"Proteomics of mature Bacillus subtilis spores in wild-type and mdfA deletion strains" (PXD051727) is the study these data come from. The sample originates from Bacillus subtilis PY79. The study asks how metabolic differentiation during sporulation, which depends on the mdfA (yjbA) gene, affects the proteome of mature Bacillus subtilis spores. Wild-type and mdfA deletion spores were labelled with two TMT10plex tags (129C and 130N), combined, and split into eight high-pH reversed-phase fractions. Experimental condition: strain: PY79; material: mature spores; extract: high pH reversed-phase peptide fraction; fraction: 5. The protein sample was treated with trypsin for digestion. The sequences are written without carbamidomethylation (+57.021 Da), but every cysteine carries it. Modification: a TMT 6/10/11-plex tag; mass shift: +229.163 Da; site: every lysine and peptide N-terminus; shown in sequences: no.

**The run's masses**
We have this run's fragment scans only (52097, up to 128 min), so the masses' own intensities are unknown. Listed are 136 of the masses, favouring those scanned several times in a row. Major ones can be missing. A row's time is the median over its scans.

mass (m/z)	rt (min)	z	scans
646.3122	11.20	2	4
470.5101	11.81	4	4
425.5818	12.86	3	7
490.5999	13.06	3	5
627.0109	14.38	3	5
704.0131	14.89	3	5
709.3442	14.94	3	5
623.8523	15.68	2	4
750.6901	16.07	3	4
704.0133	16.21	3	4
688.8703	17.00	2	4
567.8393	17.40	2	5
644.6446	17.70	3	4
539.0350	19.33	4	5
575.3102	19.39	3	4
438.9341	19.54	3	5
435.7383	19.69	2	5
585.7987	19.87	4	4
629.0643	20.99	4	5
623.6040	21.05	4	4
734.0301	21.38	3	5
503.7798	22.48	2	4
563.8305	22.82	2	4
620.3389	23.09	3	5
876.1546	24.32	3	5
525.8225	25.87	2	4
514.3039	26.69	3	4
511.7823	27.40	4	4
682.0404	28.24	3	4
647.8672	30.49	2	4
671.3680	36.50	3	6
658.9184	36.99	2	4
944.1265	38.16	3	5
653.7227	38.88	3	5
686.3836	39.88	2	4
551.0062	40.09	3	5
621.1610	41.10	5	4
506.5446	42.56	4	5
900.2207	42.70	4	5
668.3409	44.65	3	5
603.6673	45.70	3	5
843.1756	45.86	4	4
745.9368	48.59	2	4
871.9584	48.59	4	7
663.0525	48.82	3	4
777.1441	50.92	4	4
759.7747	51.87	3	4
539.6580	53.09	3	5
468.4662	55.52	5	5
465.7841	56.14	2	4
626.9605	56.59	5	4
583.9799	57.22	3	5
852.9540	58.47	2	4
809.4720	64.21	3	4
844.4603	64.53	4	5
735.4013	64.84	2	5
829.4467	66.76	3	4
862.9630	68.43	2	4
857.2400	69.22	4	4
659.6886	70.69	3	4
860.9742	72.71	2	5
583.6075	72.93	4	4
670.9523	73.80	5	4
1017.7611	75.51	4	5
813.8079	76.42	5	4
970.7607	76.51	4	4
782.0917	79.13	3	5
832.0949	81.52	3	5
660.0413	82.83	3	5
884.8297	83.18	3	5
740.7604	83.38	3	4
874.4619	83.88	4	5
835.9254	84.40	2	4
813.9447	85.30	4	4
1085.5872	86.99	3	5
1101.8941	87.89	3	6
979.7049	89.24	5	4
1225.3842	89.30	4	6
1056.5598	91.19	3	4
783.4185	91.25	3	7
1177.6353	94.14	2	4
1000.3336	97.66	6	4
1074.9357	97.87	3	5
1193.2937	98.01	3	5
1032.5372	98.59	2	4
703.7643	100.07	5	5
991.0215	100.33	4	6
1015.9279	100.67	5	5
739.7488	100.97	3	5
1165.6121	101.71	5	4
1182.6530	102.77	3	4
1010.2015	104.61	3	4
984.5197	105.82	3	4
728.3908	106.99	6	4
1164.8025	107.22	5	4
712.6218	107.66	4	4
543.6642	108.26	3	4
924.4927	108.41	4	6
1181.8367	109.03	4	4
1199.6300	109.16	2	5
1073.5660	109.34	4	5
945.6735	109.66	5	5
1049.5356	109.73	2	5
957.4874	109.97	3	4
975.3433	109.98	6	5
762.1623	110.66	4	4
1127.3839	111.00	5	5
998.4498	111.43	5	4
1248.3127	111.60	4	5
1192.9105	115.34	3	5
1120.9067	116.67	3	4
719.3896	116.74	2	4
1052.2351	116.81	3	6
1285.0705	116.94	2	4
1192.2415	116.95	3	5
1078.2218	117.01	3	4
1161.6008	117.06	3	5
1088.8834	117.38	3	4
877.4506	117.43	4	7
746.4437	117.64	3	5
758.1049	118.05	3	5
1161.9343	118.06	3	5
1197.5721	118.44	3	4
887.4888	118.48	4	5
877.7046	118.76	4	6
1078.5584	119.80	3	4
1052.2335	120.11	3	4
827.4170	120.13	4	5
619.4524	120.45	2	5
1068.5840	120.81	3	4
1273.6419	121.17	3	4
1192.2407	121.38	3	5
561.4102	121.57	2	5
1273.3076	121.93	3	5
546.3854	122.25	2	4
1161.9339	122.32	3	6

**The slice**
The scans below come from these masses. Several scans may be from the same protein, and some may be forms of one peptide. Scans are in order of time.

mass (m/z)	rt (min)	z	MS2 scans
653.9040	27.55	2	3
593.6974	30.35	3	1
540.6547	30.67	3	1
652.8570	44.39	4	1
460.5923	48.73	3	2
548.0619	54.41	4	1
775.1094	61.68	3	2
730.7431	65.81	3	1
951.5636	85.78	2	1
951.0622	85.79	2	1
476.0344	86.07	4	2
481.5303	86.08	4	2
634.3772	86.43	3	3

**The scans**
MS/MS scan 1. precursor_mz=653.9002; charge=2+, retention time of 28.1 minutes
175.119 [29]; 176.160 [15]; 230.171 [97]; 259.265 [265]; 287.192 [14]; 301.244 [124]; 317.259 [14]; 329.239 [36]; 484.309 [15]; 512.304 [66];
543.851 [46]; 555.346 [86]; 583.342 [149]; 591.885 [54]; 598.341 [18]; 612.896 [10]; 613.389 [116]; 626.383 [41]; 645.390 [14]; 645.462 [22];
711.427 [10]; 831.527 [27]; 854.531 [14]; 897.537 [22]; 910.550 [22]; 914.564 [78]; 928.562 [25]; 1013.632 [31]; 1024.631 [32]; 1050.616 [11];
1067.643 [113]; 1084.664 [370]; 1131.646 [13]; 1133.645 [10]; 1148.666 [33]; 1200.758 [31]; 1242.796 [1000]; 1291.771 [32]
Annotated peaks: 175.119 y1, 645.462 y3, 831.527 y5, 329.239 b1, 914.564 y6-CH4SO, 598.341 b4-CH4SO, 711.427 b5-CH4SO, 301.244 a1, 645.390 parent-NH3^2, 230.171 intact tag
Assignment: VM[Oxidation]GELKR
Chance of being right: 90%

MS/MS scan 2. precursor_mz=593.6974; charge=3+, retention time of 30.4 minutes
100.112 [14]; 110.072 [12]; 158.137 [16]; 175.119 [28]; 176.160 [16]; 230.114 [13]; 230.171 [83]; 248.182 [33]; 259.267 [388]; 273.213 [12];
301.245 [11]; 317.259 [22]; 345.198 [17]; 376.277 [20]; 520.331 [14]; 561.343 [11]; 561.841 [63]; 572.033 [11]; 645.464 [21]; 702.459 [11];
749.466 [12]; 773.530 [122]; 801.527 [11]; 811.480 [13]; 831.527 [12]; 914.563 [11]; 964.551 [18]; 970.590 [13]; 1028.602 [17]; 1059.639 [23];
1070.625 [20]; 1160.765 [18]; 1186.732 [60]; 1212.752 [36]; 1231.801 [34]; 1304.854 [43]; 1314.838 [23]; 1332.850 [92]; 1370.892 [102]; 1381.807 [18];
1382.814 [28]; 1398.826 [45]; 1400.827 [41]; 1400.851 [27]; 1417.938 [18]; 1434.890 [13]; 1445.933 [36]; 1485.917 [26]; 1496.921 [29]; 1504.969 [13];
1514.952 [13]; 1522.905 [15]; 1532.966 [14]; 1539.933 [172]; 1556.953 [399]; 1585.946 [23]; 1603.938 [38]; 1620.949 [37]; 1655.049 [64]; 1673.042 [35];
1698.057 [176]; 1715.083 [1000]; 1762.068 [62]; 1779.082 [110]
Compared with scan 1, the neutral mass is about 472.28 Da heavier. Shared peaks include scan 1's y1, y3 and y5. Moved by the same mass: that scan's b1 to 801.527 (b3 here).
Annotated peaks: 175.119 y1, 645.464 y3, 831.527 y5, 1434.890 y8, 345.198 b1, 702.459 b2, 801.527 b3, 914.563 y6-CH4SO, 1370.892 y8-CH4SO, 1070.625 b6-CH4SO, 773.530 a3, 1779.082 parent, 230.171 intact tag
Assignment: DKVM[Oxidation]GELKR
Chance of being right: 90%

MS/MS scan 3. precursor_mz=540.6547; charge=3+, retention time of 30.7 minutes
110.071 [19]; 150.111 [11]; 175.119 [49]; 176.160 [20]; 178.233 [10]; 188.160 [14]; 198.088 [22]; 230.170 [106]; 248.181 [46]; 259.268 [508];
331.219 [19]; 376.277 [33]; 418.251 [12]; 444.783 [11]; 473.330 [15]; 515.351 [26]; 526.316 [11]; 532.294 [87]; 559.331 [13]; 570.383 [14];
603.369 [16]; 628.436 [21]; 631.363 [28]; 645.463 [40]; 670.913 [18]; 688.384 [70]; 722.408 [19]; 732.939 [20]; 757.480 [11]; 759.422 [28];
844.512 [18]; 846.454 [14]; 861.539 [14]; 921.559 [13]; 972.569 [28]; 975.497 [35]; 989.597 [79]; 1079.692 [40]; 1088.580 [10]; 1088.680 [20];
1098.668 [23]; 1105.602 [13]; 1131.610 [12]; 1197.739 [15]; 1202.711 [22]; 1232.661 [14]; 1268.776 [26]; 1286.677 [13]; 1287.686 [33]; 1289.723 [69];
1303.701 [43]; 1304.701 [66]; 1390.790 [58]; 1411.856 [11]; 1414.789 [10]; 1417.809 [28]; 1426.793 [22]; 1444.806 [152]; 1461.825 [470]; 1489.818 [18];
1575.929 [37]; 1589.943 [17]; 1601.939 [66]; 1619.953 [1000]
Annotated peaks: 175.119 y1, 645.463 y3, 861.539 y5, 989.597 y7, 1202.711 y9, 331.219 b1, 418.251 b2, 532.294 b3, 631.363 b4, 688.384 b5, 759.422 b6, 846.454 b7, 975.497 b8, 1088.580 b9, 515.351 y2-NH3, 628.436 y3-NH3, 757.480 y4-NH3, 844.512 y5-NH3, 972.569 y7-NH3, 603.369 a4, 1619.953 parent, 230.170 intact tag
Assignment: TSNVGASELKR
Chance of being right: 99%

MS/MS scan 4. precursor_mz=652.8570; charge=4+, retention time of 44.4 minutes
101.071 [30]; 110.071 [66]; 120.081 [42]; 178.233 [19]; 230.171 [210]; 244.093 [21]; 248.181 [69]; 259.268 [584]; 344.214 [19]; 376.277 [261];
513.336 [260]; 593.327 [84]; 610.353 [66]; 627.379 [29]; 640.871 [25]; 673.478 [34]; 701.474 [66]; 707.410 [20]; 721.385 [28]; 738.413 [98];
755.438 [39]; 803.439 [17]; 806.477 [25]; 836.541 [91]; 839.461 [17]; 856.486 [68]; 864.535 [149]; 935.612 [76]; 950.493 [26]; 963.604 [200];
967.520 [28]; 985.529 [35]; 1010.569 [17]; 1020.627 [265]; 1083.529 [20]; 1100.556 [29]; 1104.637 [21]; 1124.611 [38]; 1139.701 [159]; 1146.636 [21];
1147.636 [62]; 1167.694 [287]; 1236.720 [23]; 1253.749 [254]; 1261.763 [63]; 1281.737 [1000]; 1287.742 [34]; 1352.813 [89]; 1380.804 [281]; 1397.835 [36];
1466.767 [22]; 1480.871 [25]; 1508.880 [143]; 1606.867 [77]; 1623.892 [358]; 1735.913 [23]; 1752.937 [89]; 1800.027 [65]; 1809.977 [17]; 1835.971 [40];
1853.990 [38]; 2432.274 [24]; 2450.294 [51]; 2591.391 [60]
Annotated peaks: 376.277 y1, 513.336 y2, 627.379 y3, 755.438 y4, 856.486 y5, 985.529 y6, 1100.556 y7, 344.214 b1, 701.474 b2, 864.535 b3, 963.604 b4, 1020.627 b5, 1167.694 b6, 1281.737 b7, 1380.804 b8, 1623.892 b10, 1752.937 b11, 1853.990 b12, 610.353 y3-NH3, 738.413 y4-NH3, 839.461 y5-NH3, 967.520 y6-H2O, 1083.529 y7-NH3, 1606.867 b10-NH3, 803.439 b10-H2O^2, 1735.913 b11-NH3, 1835.971 b12-H2O, 673.478 a2, 836.541 a3, 935.612 a4, 1139.701 a6, 1253.749 a7, 1352.813 a8, 244.093 internal-QD, 101.071 immonium Q, 110.071 immonium H, 120.081 immonium F, 230.171 intact tag
Assignment: NKYVGFNVQDETQNHK
Chance of being right: 99%

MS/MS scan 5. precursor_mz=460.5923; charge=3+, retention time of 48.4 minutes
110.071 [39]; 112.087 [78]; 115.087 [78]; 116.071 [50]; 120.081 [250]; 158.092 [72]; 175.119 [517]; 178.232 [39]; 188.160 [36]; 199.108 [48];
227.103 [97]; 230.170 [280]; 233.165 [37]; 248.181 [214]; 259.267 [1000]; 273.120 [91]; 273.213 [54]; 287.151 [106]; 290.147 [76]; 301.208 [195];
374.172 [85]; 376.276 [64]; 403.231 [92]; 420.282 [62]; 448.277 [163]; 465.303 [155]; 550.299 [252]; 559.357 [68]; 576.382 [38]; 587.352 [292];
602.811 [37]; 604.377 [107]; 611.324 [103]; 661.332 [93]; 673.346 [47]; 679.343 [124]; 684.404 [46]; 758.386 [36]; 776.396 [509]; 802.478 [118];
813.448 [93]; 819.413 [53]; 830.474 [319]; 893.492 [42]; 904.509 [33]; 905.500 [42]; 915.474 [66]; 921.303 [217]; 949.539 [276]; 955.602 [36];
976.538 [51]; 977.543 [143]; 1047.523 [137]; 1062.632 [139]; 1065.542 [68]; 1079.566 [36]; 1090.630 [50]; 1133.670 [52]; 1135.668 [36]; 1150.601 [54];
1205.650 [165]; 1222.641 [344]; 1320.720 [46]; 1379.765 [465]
Annotated peaks: 175.119 y1, 290.147 y2, 403.231 y3, 550.299 y4, 679.343 y5, 776.396 y6, 1079.566 y8, 301.208 b1, 448.277 b2, 604.377 b3, 830.474 b5, 977.543 b6, 1090.630 b7, 1205.650 b8, 158.092 y1-NH3, 273.120 y2-NH3, 661.332 y5-H2O, 758.386 y6-H2O, 915.474 y7-NH3, 587.352 b3-NH3, 684.404 b4-NH3, 813.448 b5-NH3, 273.213 a1, 420.282 a2, 576.382 a3, 802.478 a5, 1062.632 a7, 1379.765 parent, 199.108 internal-PE-CO, 227.103 internal-PE, 374.172 internal-PEF, 112.087 immonium R-NH3, 120.081 immonium F, 230.170 intact tag
Assignment: AFRPEFIN[Deamidated]R
Chance of being right: 99%

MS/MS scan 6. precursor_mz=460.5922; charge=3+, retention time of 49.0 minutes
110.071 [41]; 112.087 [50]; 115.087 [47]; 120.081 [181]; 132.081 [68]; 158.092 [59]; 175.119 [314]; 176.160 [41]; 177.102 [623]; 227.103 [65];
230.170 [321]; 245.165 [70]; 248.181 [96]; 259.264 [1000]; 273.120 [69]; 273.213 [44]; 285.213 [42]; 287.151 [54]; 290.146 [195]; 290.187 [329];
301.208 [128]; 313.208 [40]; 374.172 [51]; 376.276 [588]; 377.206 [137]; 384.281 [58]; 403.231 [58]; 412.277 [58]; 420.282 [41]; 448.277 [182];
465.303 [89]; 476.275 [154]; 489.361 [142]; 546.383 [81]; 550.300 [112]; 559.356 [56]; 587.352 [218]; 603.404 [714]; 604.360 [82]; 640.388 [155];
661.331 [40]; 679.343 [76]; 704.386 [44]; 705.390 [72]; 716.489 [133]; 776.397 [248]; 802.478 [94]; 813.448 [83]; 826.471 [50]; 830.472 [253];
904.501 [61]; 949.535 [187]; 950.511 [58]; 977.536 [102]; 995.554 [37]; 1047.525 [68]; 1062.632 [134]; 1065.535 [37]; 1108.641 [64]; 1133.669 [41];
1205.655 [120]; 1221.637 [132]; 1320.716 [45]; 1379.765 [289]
Same precursor as scan 5. The peaks in common include that scan's b6, b8, y1, y2, y3, y4, y5 and y6.
Annotated peaks: 175.119 y1, 290.146 y2, 403.231 y3, 550.300 y4, 679.343 y5, 776.397 y6, 301.208 b1, 448.277 b2, 830.472 b5, 977.536 b6, 1205.655 b8, 158.092 y1-NH3, 273.120 y2-NH3, 661.331 y5-H2O, 587.352 b3-NH3, 813.448 b5-NH3, 273.213 a1, 420.282 a2, 802.478 a5, 1379.765 parent, 374.172 internal-PEF, 112.087 immonium R-NH3, 120.081 immonium F, 230.170 intact tag
Assignment: AFRPEFIN[Deamidated]R
Chance of being right: 99%

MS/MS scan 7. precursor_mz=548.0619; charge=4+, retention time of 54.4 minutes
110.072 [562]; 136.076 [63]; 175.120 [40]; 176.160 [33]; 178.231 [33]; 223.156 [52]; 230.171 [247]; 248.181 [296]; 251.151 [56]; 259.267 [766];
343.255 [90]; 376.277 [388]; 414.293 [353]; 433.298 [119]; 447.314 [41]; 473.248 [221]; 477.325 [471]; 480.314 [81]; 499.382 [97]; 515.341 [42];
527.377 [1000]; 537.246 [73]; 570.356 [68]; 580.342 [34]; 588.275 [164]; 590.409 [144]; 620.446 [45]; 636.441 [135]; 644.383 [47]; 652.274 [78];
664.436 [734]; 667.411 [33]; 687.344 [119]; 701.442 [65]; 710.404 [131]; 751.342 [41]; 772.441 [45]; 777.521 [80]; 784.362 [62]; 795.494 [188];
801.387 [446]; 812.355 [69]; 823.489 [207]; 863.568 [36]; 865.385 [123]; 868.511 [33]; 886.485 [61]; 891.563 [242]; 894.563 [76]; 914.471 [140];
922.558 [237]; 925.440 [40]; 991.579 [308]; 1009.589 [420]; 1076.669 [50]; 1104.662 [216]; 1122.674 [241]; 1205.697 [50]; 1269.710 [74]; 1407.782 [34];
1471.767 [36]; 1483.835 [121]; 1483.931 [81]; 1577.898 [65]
Annotated peaks: 376.277 y1, 477.325 y2, 590.409 y3, 480.314 b2, 710.404 b4, 823.489 b5, 922.558 b6, 1009.589 b7, 1122.674 b8, 1269.710 b9, 1471.767 b11, 701.442 y4-NH3, 991.579 b7-H2O, 1104.662 b8-H2O, 795.494 a5, 894.563 a6, 110.072 immonium H, 230.171 intact tag
Assignment: HLTEIVSLM[Oxidation]SDQLTK
Chance of being right: 99%
Apparently also in the isolation window: LAIHINVDTGM[Oxidation]GR [z=3] - 175.120 y1, 414.293 b2, 527.377 b3, 537.246 y5, 652.274 y6, 664.436 b4, 751.342 y7, 777.521 b5, 865.385 y8, 891.563 b6

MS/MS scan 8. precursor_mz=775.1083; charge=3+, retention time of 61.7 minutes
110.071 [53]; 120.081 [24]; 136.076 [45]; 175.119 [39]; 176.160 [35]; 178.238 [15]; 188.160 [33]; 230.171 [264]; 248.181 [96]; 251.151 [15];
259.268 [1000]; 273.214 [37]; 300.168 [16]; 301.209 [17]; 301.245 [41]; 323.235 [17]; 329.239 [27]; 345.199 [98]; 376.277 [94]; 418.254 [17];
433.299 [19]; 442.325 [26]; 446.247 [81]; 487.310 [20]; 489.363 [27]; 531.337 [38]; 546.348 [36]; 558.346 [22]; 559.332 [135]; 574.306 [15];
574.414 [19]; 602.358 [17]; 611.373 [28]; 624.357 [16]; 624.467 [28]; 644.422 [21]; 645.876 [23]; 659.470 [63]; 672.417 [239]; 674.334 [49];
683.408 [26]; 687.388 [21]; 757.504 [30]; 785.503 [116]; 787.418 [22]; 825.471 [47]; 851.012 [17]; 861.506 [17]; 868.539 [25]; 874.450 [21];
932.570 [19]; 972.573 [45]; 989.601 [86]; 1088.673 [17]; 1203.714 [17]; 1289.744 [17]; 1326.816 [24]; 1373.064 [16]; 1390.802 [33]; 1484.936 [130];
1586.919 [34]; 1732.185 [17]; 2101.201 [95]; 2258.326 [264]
Annotated peaks: 175.119 y1, 323.235 y3^2, 932.570 y6, 989.601 y7, 1088.673 y8, 1289.744 y10, 1390.802 y11, 345.199 b1, 446.247 b2, 559.332 b3, 672.417 b4, 785.503 b5, 972.573 y7-NH3, 687.388 y11-NH3^2, 1586.919 y13-CH4SO, 868.539 b6-CH4SO, 418.254 a2, 531.337 a3, 644.422 a4, 757.504 a5, 230.171 intact tag
Assignment: N[Deamidated]TILIM[Oxidation]TSNVGASELKR at M+1
Chance of being right: 90%

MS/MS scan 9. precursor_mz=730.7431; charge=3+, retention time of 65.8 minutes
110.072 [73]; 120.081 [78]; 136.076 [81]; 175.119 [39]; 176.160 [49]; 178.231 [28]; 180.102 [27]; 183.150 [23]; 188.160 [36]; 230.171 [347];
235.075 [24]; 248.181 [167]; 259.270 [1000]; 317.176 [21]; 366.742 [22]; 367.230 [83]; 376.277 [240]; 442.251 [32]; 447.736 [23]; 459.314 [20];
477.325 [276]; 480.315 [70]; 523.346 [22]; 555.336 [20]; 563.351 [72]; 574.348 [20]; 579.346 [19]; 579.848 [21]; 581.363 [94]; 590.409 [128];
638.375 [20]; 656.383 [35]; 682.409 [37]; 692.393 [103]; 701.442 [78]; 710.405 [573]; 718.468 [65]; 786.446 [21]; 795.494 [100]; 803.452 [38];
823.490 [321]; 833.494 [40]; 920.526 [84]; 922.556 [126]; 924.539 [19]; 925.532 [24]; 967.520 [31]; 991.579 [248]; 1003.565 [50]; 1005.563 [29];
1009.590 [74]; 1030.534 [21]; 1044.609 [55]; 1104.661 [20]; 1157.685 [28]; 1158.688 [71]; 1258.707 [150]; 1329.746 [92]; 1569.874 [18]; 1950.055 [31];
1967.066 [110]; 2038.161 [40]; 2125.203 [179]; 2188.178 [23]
Annotated peaks: 376.277 y1, 477.325 y2, 590.409 y3, 718.468 y4, 833.494 y5, 920.526 y6, 367.230 b1, 480.315 b2, 581.363 b3, 710.405 b4, 823.490 b5, 922.556 b6, 1009.590 b7, 459.314 y2-H2O, 701.442 y4-NH3, 1003.565 y7-CH4SO, 563.351 b3-H2O, 692.393 b4-H2O, 991.579 b7-H2O, 1104.661 b8-H2O, 682.409 a4, 795.494 a5, 235.075 internal-M[Oxidation]S, 110.072 immonium H, 230.171 intact tag
Assignment: HLTEIVSLM[Oxidation]SDQLTK at M+1
Chance of being right: 99%

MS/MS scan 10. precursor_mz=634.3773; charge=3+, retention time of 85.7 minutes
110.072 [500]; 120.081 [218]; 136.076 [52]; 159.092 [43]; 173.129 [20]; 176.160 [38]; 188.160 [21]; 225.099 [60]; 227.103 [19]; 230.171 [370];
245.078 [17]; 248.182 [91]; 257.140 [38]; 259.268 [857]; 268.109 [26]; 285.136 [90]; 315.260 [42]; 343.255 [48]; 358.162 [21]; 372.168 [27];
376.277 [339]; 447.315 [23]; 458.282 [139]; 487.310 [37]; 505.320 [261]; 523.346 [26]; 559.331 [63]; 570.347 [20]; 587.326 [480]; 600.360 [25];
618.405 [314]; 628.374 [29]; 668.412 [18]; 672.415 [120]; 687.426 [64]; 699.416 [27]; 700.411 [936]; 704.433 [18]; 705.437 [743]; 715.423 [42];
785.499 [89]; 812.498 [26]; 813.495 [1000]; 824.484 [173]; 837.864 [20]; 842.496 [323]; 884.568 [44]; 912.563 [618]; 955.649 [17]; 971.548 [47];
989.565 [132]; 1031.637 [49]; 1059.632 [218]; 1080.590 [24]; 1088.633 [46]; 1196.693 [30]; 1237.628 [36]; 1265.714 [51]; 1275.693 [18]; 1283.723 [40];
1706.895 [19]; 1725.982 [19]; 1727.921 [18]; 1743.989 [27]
Annotated peaks: 376.277 y1, 505.320 y2, 618.405 y3, 705.437 y4, 842.496 y5, 989.565 y6, 1088.633 y7, 343.255 b1, 458.282 b2, 587.326 b3, 700.411 b4, 813.495 b5, 912.563 b6, 1059.632 b7, 1196.693 b8, 1283.723 b9, 487.310 y2-H2O, 687.426 y4-H2O, 824.484 y5-H2O, 971.548 y6-H2O, 1265.714 b9-H2O, 315.260 a1, 559.331 a3, 672.415 a4, 785.499 a5, 884.568 a6, 1031.637 a7, 628.374 parent-H2O^3, 225.099 internal-HS, 245.078 internal-DE, 257.140 internal-FH-CO, 285.136 internal-FH, 358.162 internal-DEI, 372.168 internal-FHS, 110.072 immonium H, 120.081 immonium F, 230.171 intact tag
Assignment: IDEIIVFHSLEK
Chance of being right: 99%

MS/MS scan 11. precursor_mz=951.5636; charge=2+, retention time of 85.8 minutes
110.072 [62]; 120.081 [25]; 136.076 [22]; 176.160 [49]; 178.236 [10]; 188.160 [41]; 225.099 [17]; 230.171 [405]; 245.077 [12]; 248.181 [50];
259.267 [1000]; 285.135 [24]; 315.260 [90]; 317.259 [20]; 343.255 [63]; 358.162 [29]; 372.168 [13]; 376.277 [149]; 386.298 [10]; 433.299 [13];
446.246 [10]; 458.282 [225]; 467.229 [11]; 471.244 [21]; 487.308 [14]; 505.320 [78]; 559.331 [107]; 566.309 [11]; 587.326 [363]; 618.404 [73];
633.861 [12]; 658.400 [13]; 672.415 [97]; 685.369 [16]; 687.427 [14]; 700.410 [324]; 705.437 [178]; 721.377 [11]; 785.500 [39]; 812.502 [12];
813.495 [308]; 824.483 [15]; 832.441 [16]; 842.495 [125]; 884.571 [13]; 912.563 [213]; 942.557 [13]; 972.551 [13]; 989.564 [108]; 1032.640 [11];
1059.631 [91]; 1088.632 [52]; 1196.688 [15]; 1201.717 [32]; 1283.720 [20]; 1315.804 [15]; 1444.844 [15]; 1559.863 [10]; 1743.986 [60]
Annotated peaks: 376.277 y1, 505.320 y2, 618.404 y3, 705.437 y4, 842.495 y5, 989.564 y6, 1088.632 y7, 1201.717 y8, 343.255 b1, 458.282 b2, 587.326 b3, 700.410 b4, 813.495 b5, 912.563 b6, 1059.631 b7, 1196.688 b8, 1283.720 b9, 487.308 y2-H2O, 687.427 y4-H2O, 824.483 y5-H2O, 315.260 a1, 559.331 a3, 672.415 a4, 785.500 a5, 884.571 a6, 942.557 parent-NH3^2, 225.099 internal-HS, 245.077 internal-DE, 285.135 internal-FH, 358.162 internal-DEI, 372.168 internal-FHS, 467.229 internal-HSLE, 471.244 internal-DEII, 110.072 immonium H, 120.081 immonium F, 230.171 intact tag
Assignment: IDEIIVFHSLEK at M+1
Chance of being right: 99%

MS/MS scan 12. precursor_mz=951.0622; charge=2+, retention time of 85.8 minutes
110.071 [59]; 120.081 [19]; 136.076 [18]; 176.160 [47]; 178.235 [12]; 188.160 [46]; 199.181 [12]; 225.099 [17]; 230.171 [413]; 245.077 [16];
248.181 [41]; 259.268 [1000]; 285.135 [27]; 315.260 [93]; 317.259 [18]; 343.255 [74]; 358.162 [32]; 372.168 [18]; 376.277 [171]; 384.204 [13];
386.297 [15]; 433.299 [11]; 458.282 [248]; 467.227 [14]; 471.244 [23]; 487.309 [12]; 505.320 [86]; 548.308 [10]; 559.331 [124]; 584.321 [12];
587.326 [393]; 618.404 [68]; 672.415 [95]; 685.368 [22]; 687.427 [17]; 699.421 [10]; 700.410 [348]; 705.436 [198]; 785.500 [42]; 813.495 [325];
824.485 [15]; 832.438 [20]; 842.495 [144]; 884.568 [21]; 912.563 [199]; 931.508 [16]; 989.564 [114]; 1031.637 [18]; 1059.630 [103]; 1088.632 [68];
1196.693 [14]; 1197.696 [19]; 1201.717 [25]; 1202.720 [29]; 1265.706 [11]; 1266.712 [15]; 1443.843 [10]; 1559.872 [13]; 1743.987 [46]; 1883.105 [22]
The same neutral mass as scan 10, at another charge and at about the same time. Recurring here: that scan's b8, y1, y2, y3, y4, y5, y6 and y7.
Annotated peaks: 376.277 y1, 505.320 y2, 618.404 y3, 705.436 y4, 842.495 y5, 989.564 y6, 1088.632 y7, 1201.717 y8, 1443.843 y10, 343.255 b1, 458.282 b2, 587.326 b3, 700.410 b4, 813.495 b5, 912.563 b6, 1059.630 b7, 1196.693 b8, 487.309 y2-H2O, 687.427 y4-H2O, 824.485 y5-H2O, 1265.706 b9-H2O, 315.260 a1, 559.331 a3, 672.415 a4, 785.500 a5, 884.568 a6, 1031.637 a7, 225.099 internal-HS, 245.077 internal-DE, 285.135 internal-FH, 358.162 internal-DEI, 372.168 internal-FHS, 384.204 internal-VFH, 467.227 internal-HSLE, 471.244 internal-DEII, 110.071 immonium H, 120.081 immonium F, 230.171 intact tag, 1197.696 b8+i, 1202.720 y8+i, 1266.712 b9-H2O+i
Assignment: IDEIIVFHSLEK
Chance of being right: 99%

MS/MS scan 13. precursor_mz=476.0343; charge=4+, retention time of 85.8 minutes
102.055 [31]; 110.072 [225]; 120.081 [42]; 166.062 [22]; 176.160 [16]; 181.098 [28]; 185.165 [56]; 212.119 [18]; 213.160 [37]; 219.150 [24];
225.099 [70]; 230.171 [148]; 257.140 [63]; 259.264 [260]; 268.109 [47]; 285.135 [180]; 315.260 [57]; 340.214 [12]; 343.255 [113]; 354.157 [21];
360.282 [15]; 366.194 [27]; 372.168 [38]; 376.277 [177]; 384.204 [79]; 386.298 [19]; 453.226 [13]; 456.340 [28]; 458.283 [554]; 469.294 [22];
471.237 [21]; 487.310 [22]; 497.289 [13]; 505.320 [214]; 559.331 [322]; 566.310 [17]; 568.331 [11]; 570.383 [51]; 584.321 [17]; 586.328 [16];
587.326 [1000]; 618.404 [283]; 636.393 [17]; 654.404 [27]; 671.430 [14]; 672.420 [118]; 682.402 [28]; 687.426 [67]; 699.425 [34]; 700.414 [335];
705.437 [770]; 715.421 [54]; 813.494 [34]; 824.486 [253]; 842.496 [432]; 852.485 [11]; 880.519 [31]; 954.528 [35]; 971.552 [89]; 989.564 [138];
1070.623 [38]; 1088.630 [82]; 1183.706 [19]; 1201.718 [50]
Same neutral mass as scan 12, at another charge and at about the same time. The peaks in common include that scan's y1, y2, y3, y4, y5, y6, y7 and y8.
Annotated peaks: 376.277 y1, 505.320 y2, 618.404 y3, 705.437 y4, 842.496 y5, 989.564 y6, 1088.630 y7, 1201.718 y8, 343.255 b1, 458.283 b2, 587.326 b3, 700.414 b4, 813.494 b5, 487.310 y2-H2O, 687.426 y4-H2O, 824.486 y5-H2O, 971.552 y6-H2O, 1070.623 y7-H2O, 1183.706 y8-H2O, 682.402 b4-H2O, 315.260 a1, 559.331 a3, 672.420 a4, 185.165 internal-IV-CO, 213.160 internal-IV, 225.099 internal-HS, 257.140 internal-FH-CO, 285.135 internal-FH, 354.157 internal-FHS-H2O, 372.168 internal-FHS, 384.204 internal-VFH, 471.237 internal-VFHS, 497.289 internal-IVFH, 102.055 immonium E, 110.072 immonium H, 120.081 immonium F, 230.171 intact tag
Assignment: IDEIIVFHSLEK
Chance of being right: 99%

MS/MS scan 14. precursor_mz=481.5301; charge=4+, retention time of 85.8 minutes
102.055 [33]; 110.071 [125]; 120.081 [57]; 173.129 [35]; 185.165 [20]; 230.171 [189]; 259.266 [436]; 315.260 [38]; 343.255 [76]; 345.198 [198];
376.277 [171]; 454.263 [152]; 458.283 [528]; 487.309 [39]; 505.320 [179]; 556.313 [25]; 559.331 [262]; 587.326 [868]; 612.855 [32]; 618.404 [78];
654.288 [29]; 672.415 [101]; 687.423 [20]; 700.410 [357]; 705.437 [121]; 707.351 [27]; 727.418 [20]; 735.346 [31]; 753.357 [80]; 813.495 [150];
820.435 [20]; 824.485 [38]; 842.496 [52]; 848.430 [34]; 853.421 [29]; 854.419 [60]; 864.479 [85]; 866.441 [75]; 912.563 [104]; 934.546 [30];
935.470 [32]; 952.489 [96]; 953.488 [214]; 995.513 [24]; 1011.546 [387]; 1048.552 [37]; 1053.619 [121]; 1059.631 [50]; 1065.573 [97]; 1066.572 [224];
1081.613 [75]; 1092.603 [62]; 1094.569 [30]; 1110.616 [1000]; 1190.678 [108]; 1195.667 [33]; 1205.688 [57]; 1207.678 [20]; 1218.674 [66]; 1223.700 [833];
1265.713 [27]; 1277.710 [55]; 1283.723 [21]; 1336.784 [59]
Annotated peaks: none
Assignment: unassigned

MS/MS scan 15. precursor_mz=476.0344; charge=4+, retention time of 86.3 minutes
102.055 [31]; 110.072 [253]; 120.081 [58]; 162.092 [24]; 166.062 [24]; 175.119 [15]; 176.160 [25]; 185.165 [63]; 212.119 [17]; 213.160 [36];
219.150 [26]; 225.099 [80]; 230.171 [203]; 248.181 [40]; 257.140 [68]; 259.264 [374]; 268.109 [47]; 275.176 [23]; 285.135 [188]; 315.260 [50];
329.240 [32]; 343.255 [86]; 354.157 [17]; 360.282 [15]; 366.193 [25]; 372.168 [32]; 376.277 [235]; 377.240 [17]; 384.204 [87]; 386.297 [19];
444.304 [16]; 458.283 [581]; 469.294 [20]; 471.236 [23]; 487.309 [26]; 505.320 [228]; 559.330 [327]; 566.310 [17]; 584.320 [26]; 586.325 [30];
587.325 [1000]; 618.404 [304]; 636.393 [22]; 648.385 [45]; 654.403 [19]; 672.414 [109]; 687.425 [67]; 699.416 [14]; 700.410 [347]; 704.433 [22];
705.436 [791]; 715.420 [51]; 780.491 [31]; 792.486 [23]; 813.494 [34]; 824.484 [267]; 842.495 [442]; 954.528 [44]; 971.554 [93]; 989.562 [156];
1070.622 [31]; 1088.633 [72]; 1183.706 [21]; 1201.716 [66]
The same precursor as scan 13. Recurring here: scan 13's y1, y2, y3, y4, y5, y6, y7 and y8.
Annotated peaks: 376.277 y1, 505.320 y2, 618.404 y3, 705.436 y4, 842.495 y5, 989.562 y6, 1088.633 y7, 1201.716 y8, 343.255 b1, 458.283 b2, 587.325 b3, 700.410 b4, 813.494 b5, 487.309 y2-H2O, 687.425 y4-H2O, 824.484 y5-H2O, 971.554 y6-H2O, 1070.622 y7-H2O, 1183.706 y8-H2O, 315.260 a1, 559.330 a3, 672.414 a4, 185.165 internal-IV-CO, 213.160 internal-IV, 225.099 internal-HS, 257.140 internal-FH-CO, 285.135 internal-FH, 354.157 internal-FHS-H2O, 372.168 internal-FHS, 384.204 internal-VFH, 471.236 internal-VFHS, 102.055 immonium E, 110.072 immonium H, 120.081 immonium F, 230.171 intact tag
Assignment: IDEIIVFHSLEK
Chance of being right: 99%

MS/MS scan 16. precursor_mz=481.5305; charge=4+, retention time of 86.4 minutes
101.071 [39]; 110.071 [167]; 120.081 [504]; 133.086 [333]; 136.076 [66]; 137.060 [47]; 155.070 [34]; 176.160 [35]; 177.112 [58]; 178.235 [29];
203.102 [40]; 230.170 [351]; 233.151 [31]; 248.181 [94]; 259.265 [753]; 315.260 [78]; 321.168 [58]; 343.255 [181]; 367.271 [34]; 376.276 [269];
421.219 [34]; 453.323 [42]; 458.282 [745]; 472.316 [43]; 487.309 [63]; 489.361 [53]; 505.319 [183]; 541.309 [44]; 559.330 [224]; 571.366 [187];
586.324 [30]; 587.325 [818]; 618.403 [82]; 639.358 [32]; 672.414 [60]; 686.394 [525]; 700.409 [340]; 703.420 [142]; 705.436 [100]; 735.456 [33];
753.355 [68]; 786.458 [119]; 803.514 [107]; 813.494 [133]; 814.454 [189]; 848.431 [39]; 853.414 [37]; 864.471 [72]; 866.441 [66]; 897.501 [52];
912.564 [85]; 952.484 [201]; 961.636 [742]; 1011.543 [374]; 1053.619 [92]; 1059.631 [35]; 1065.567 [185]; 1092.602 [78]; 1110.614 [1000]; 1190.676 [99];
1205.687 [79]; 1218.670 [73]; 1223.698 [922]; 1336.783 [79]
Annotated peaks: none
Assignment: no peptide assigned

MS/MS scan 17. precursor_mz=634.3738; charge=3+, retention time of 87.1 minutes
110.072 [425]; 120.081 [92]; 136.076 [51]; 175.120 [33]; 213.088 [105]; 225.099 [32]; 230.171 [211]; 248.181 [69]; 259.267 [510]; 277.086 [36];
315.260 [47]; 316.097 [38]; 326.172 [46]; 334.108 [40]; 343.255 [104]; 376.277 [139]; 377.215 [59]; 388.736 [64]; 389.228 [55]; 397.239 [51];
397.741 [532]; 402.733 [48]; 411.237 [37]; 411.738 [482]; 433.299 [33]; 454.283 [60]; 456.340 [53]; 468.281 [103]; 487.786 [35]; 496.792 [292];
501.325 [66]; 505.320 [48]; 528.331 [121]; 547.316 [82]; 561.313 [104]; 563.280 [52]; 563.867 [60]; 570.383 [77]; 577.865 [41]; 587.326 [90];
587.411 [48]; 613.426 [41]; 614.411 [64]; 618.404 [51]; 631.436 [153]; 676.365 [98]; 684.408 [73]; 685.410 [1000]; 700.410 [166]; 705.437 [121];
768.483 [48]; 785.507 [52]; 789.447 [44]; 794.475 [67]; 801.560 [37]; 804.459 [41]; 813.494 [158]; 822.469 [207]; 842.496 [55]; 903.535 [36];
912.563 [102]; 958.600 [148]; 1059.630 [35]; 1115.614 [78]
Same neutral mass as scan 13, at another charge. Shared peaks include that scan's b3, b4, b5, y1, y2, y3, y4 and y5.
Annotated peaks: 376.277 y1, 505.320 y2, 618.404 y3, 705.437 y4, 842.496 y5, 343.255 b1, 587.326 b3, 700.410 b4, 813.494 b5, 912.563 b6, 1059.630 b7, 315.260 a1, 110.072 immonium H, 120.081 immonium F, 230.171 intact tag
Assignment: IDEIIVFHSLEK
Chance of being right: 99%

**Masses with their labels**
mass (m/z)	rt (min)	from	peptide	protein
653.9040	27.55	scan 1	VM[Oxidation]GELKR	clpC
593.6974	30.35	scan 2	DKVM[Oxidation]GELKR	clpC
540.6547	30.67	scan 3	TSNVGASELKR	clpC
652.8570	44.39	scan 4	NKYVGFNVQDETQNHK	clpC
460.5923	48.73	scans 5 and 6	AFRPEFIN[Deamidated]R	clpC
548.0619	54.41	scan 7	HLTEIVSLM[Oxidation]SDQLTK	clpC
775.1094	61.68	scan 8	N[Deamidated]TILIM[Oxidation]TSNVGASELKR at M+1	clpC
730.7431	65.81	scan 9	HLTEIVSLM[Oxidation]SDQLTK at M+1	clpC
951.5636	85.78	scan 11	IDEIIVFHSLEK at M+1	clpC
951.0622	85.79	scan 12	IDEIIVFHSLEK	clpC
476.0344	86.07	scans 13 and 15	IDEIIVFHSLEK	clpC
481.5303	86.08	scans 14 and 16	unknown	-
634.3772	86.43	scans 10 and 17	IDEIIVFHSLEK	clpC

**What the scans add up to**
- Scans 1, 2, 3, 4, 5, 6, 7, 8, 9, 10, 11, 12, 13, 15 and 17: 8 peptides of Negative regulator of genetic competence ClpC/MecB (clpC, P37571). These scans cover residues 651-683, 687-716 and 718-732 of its 810 residues.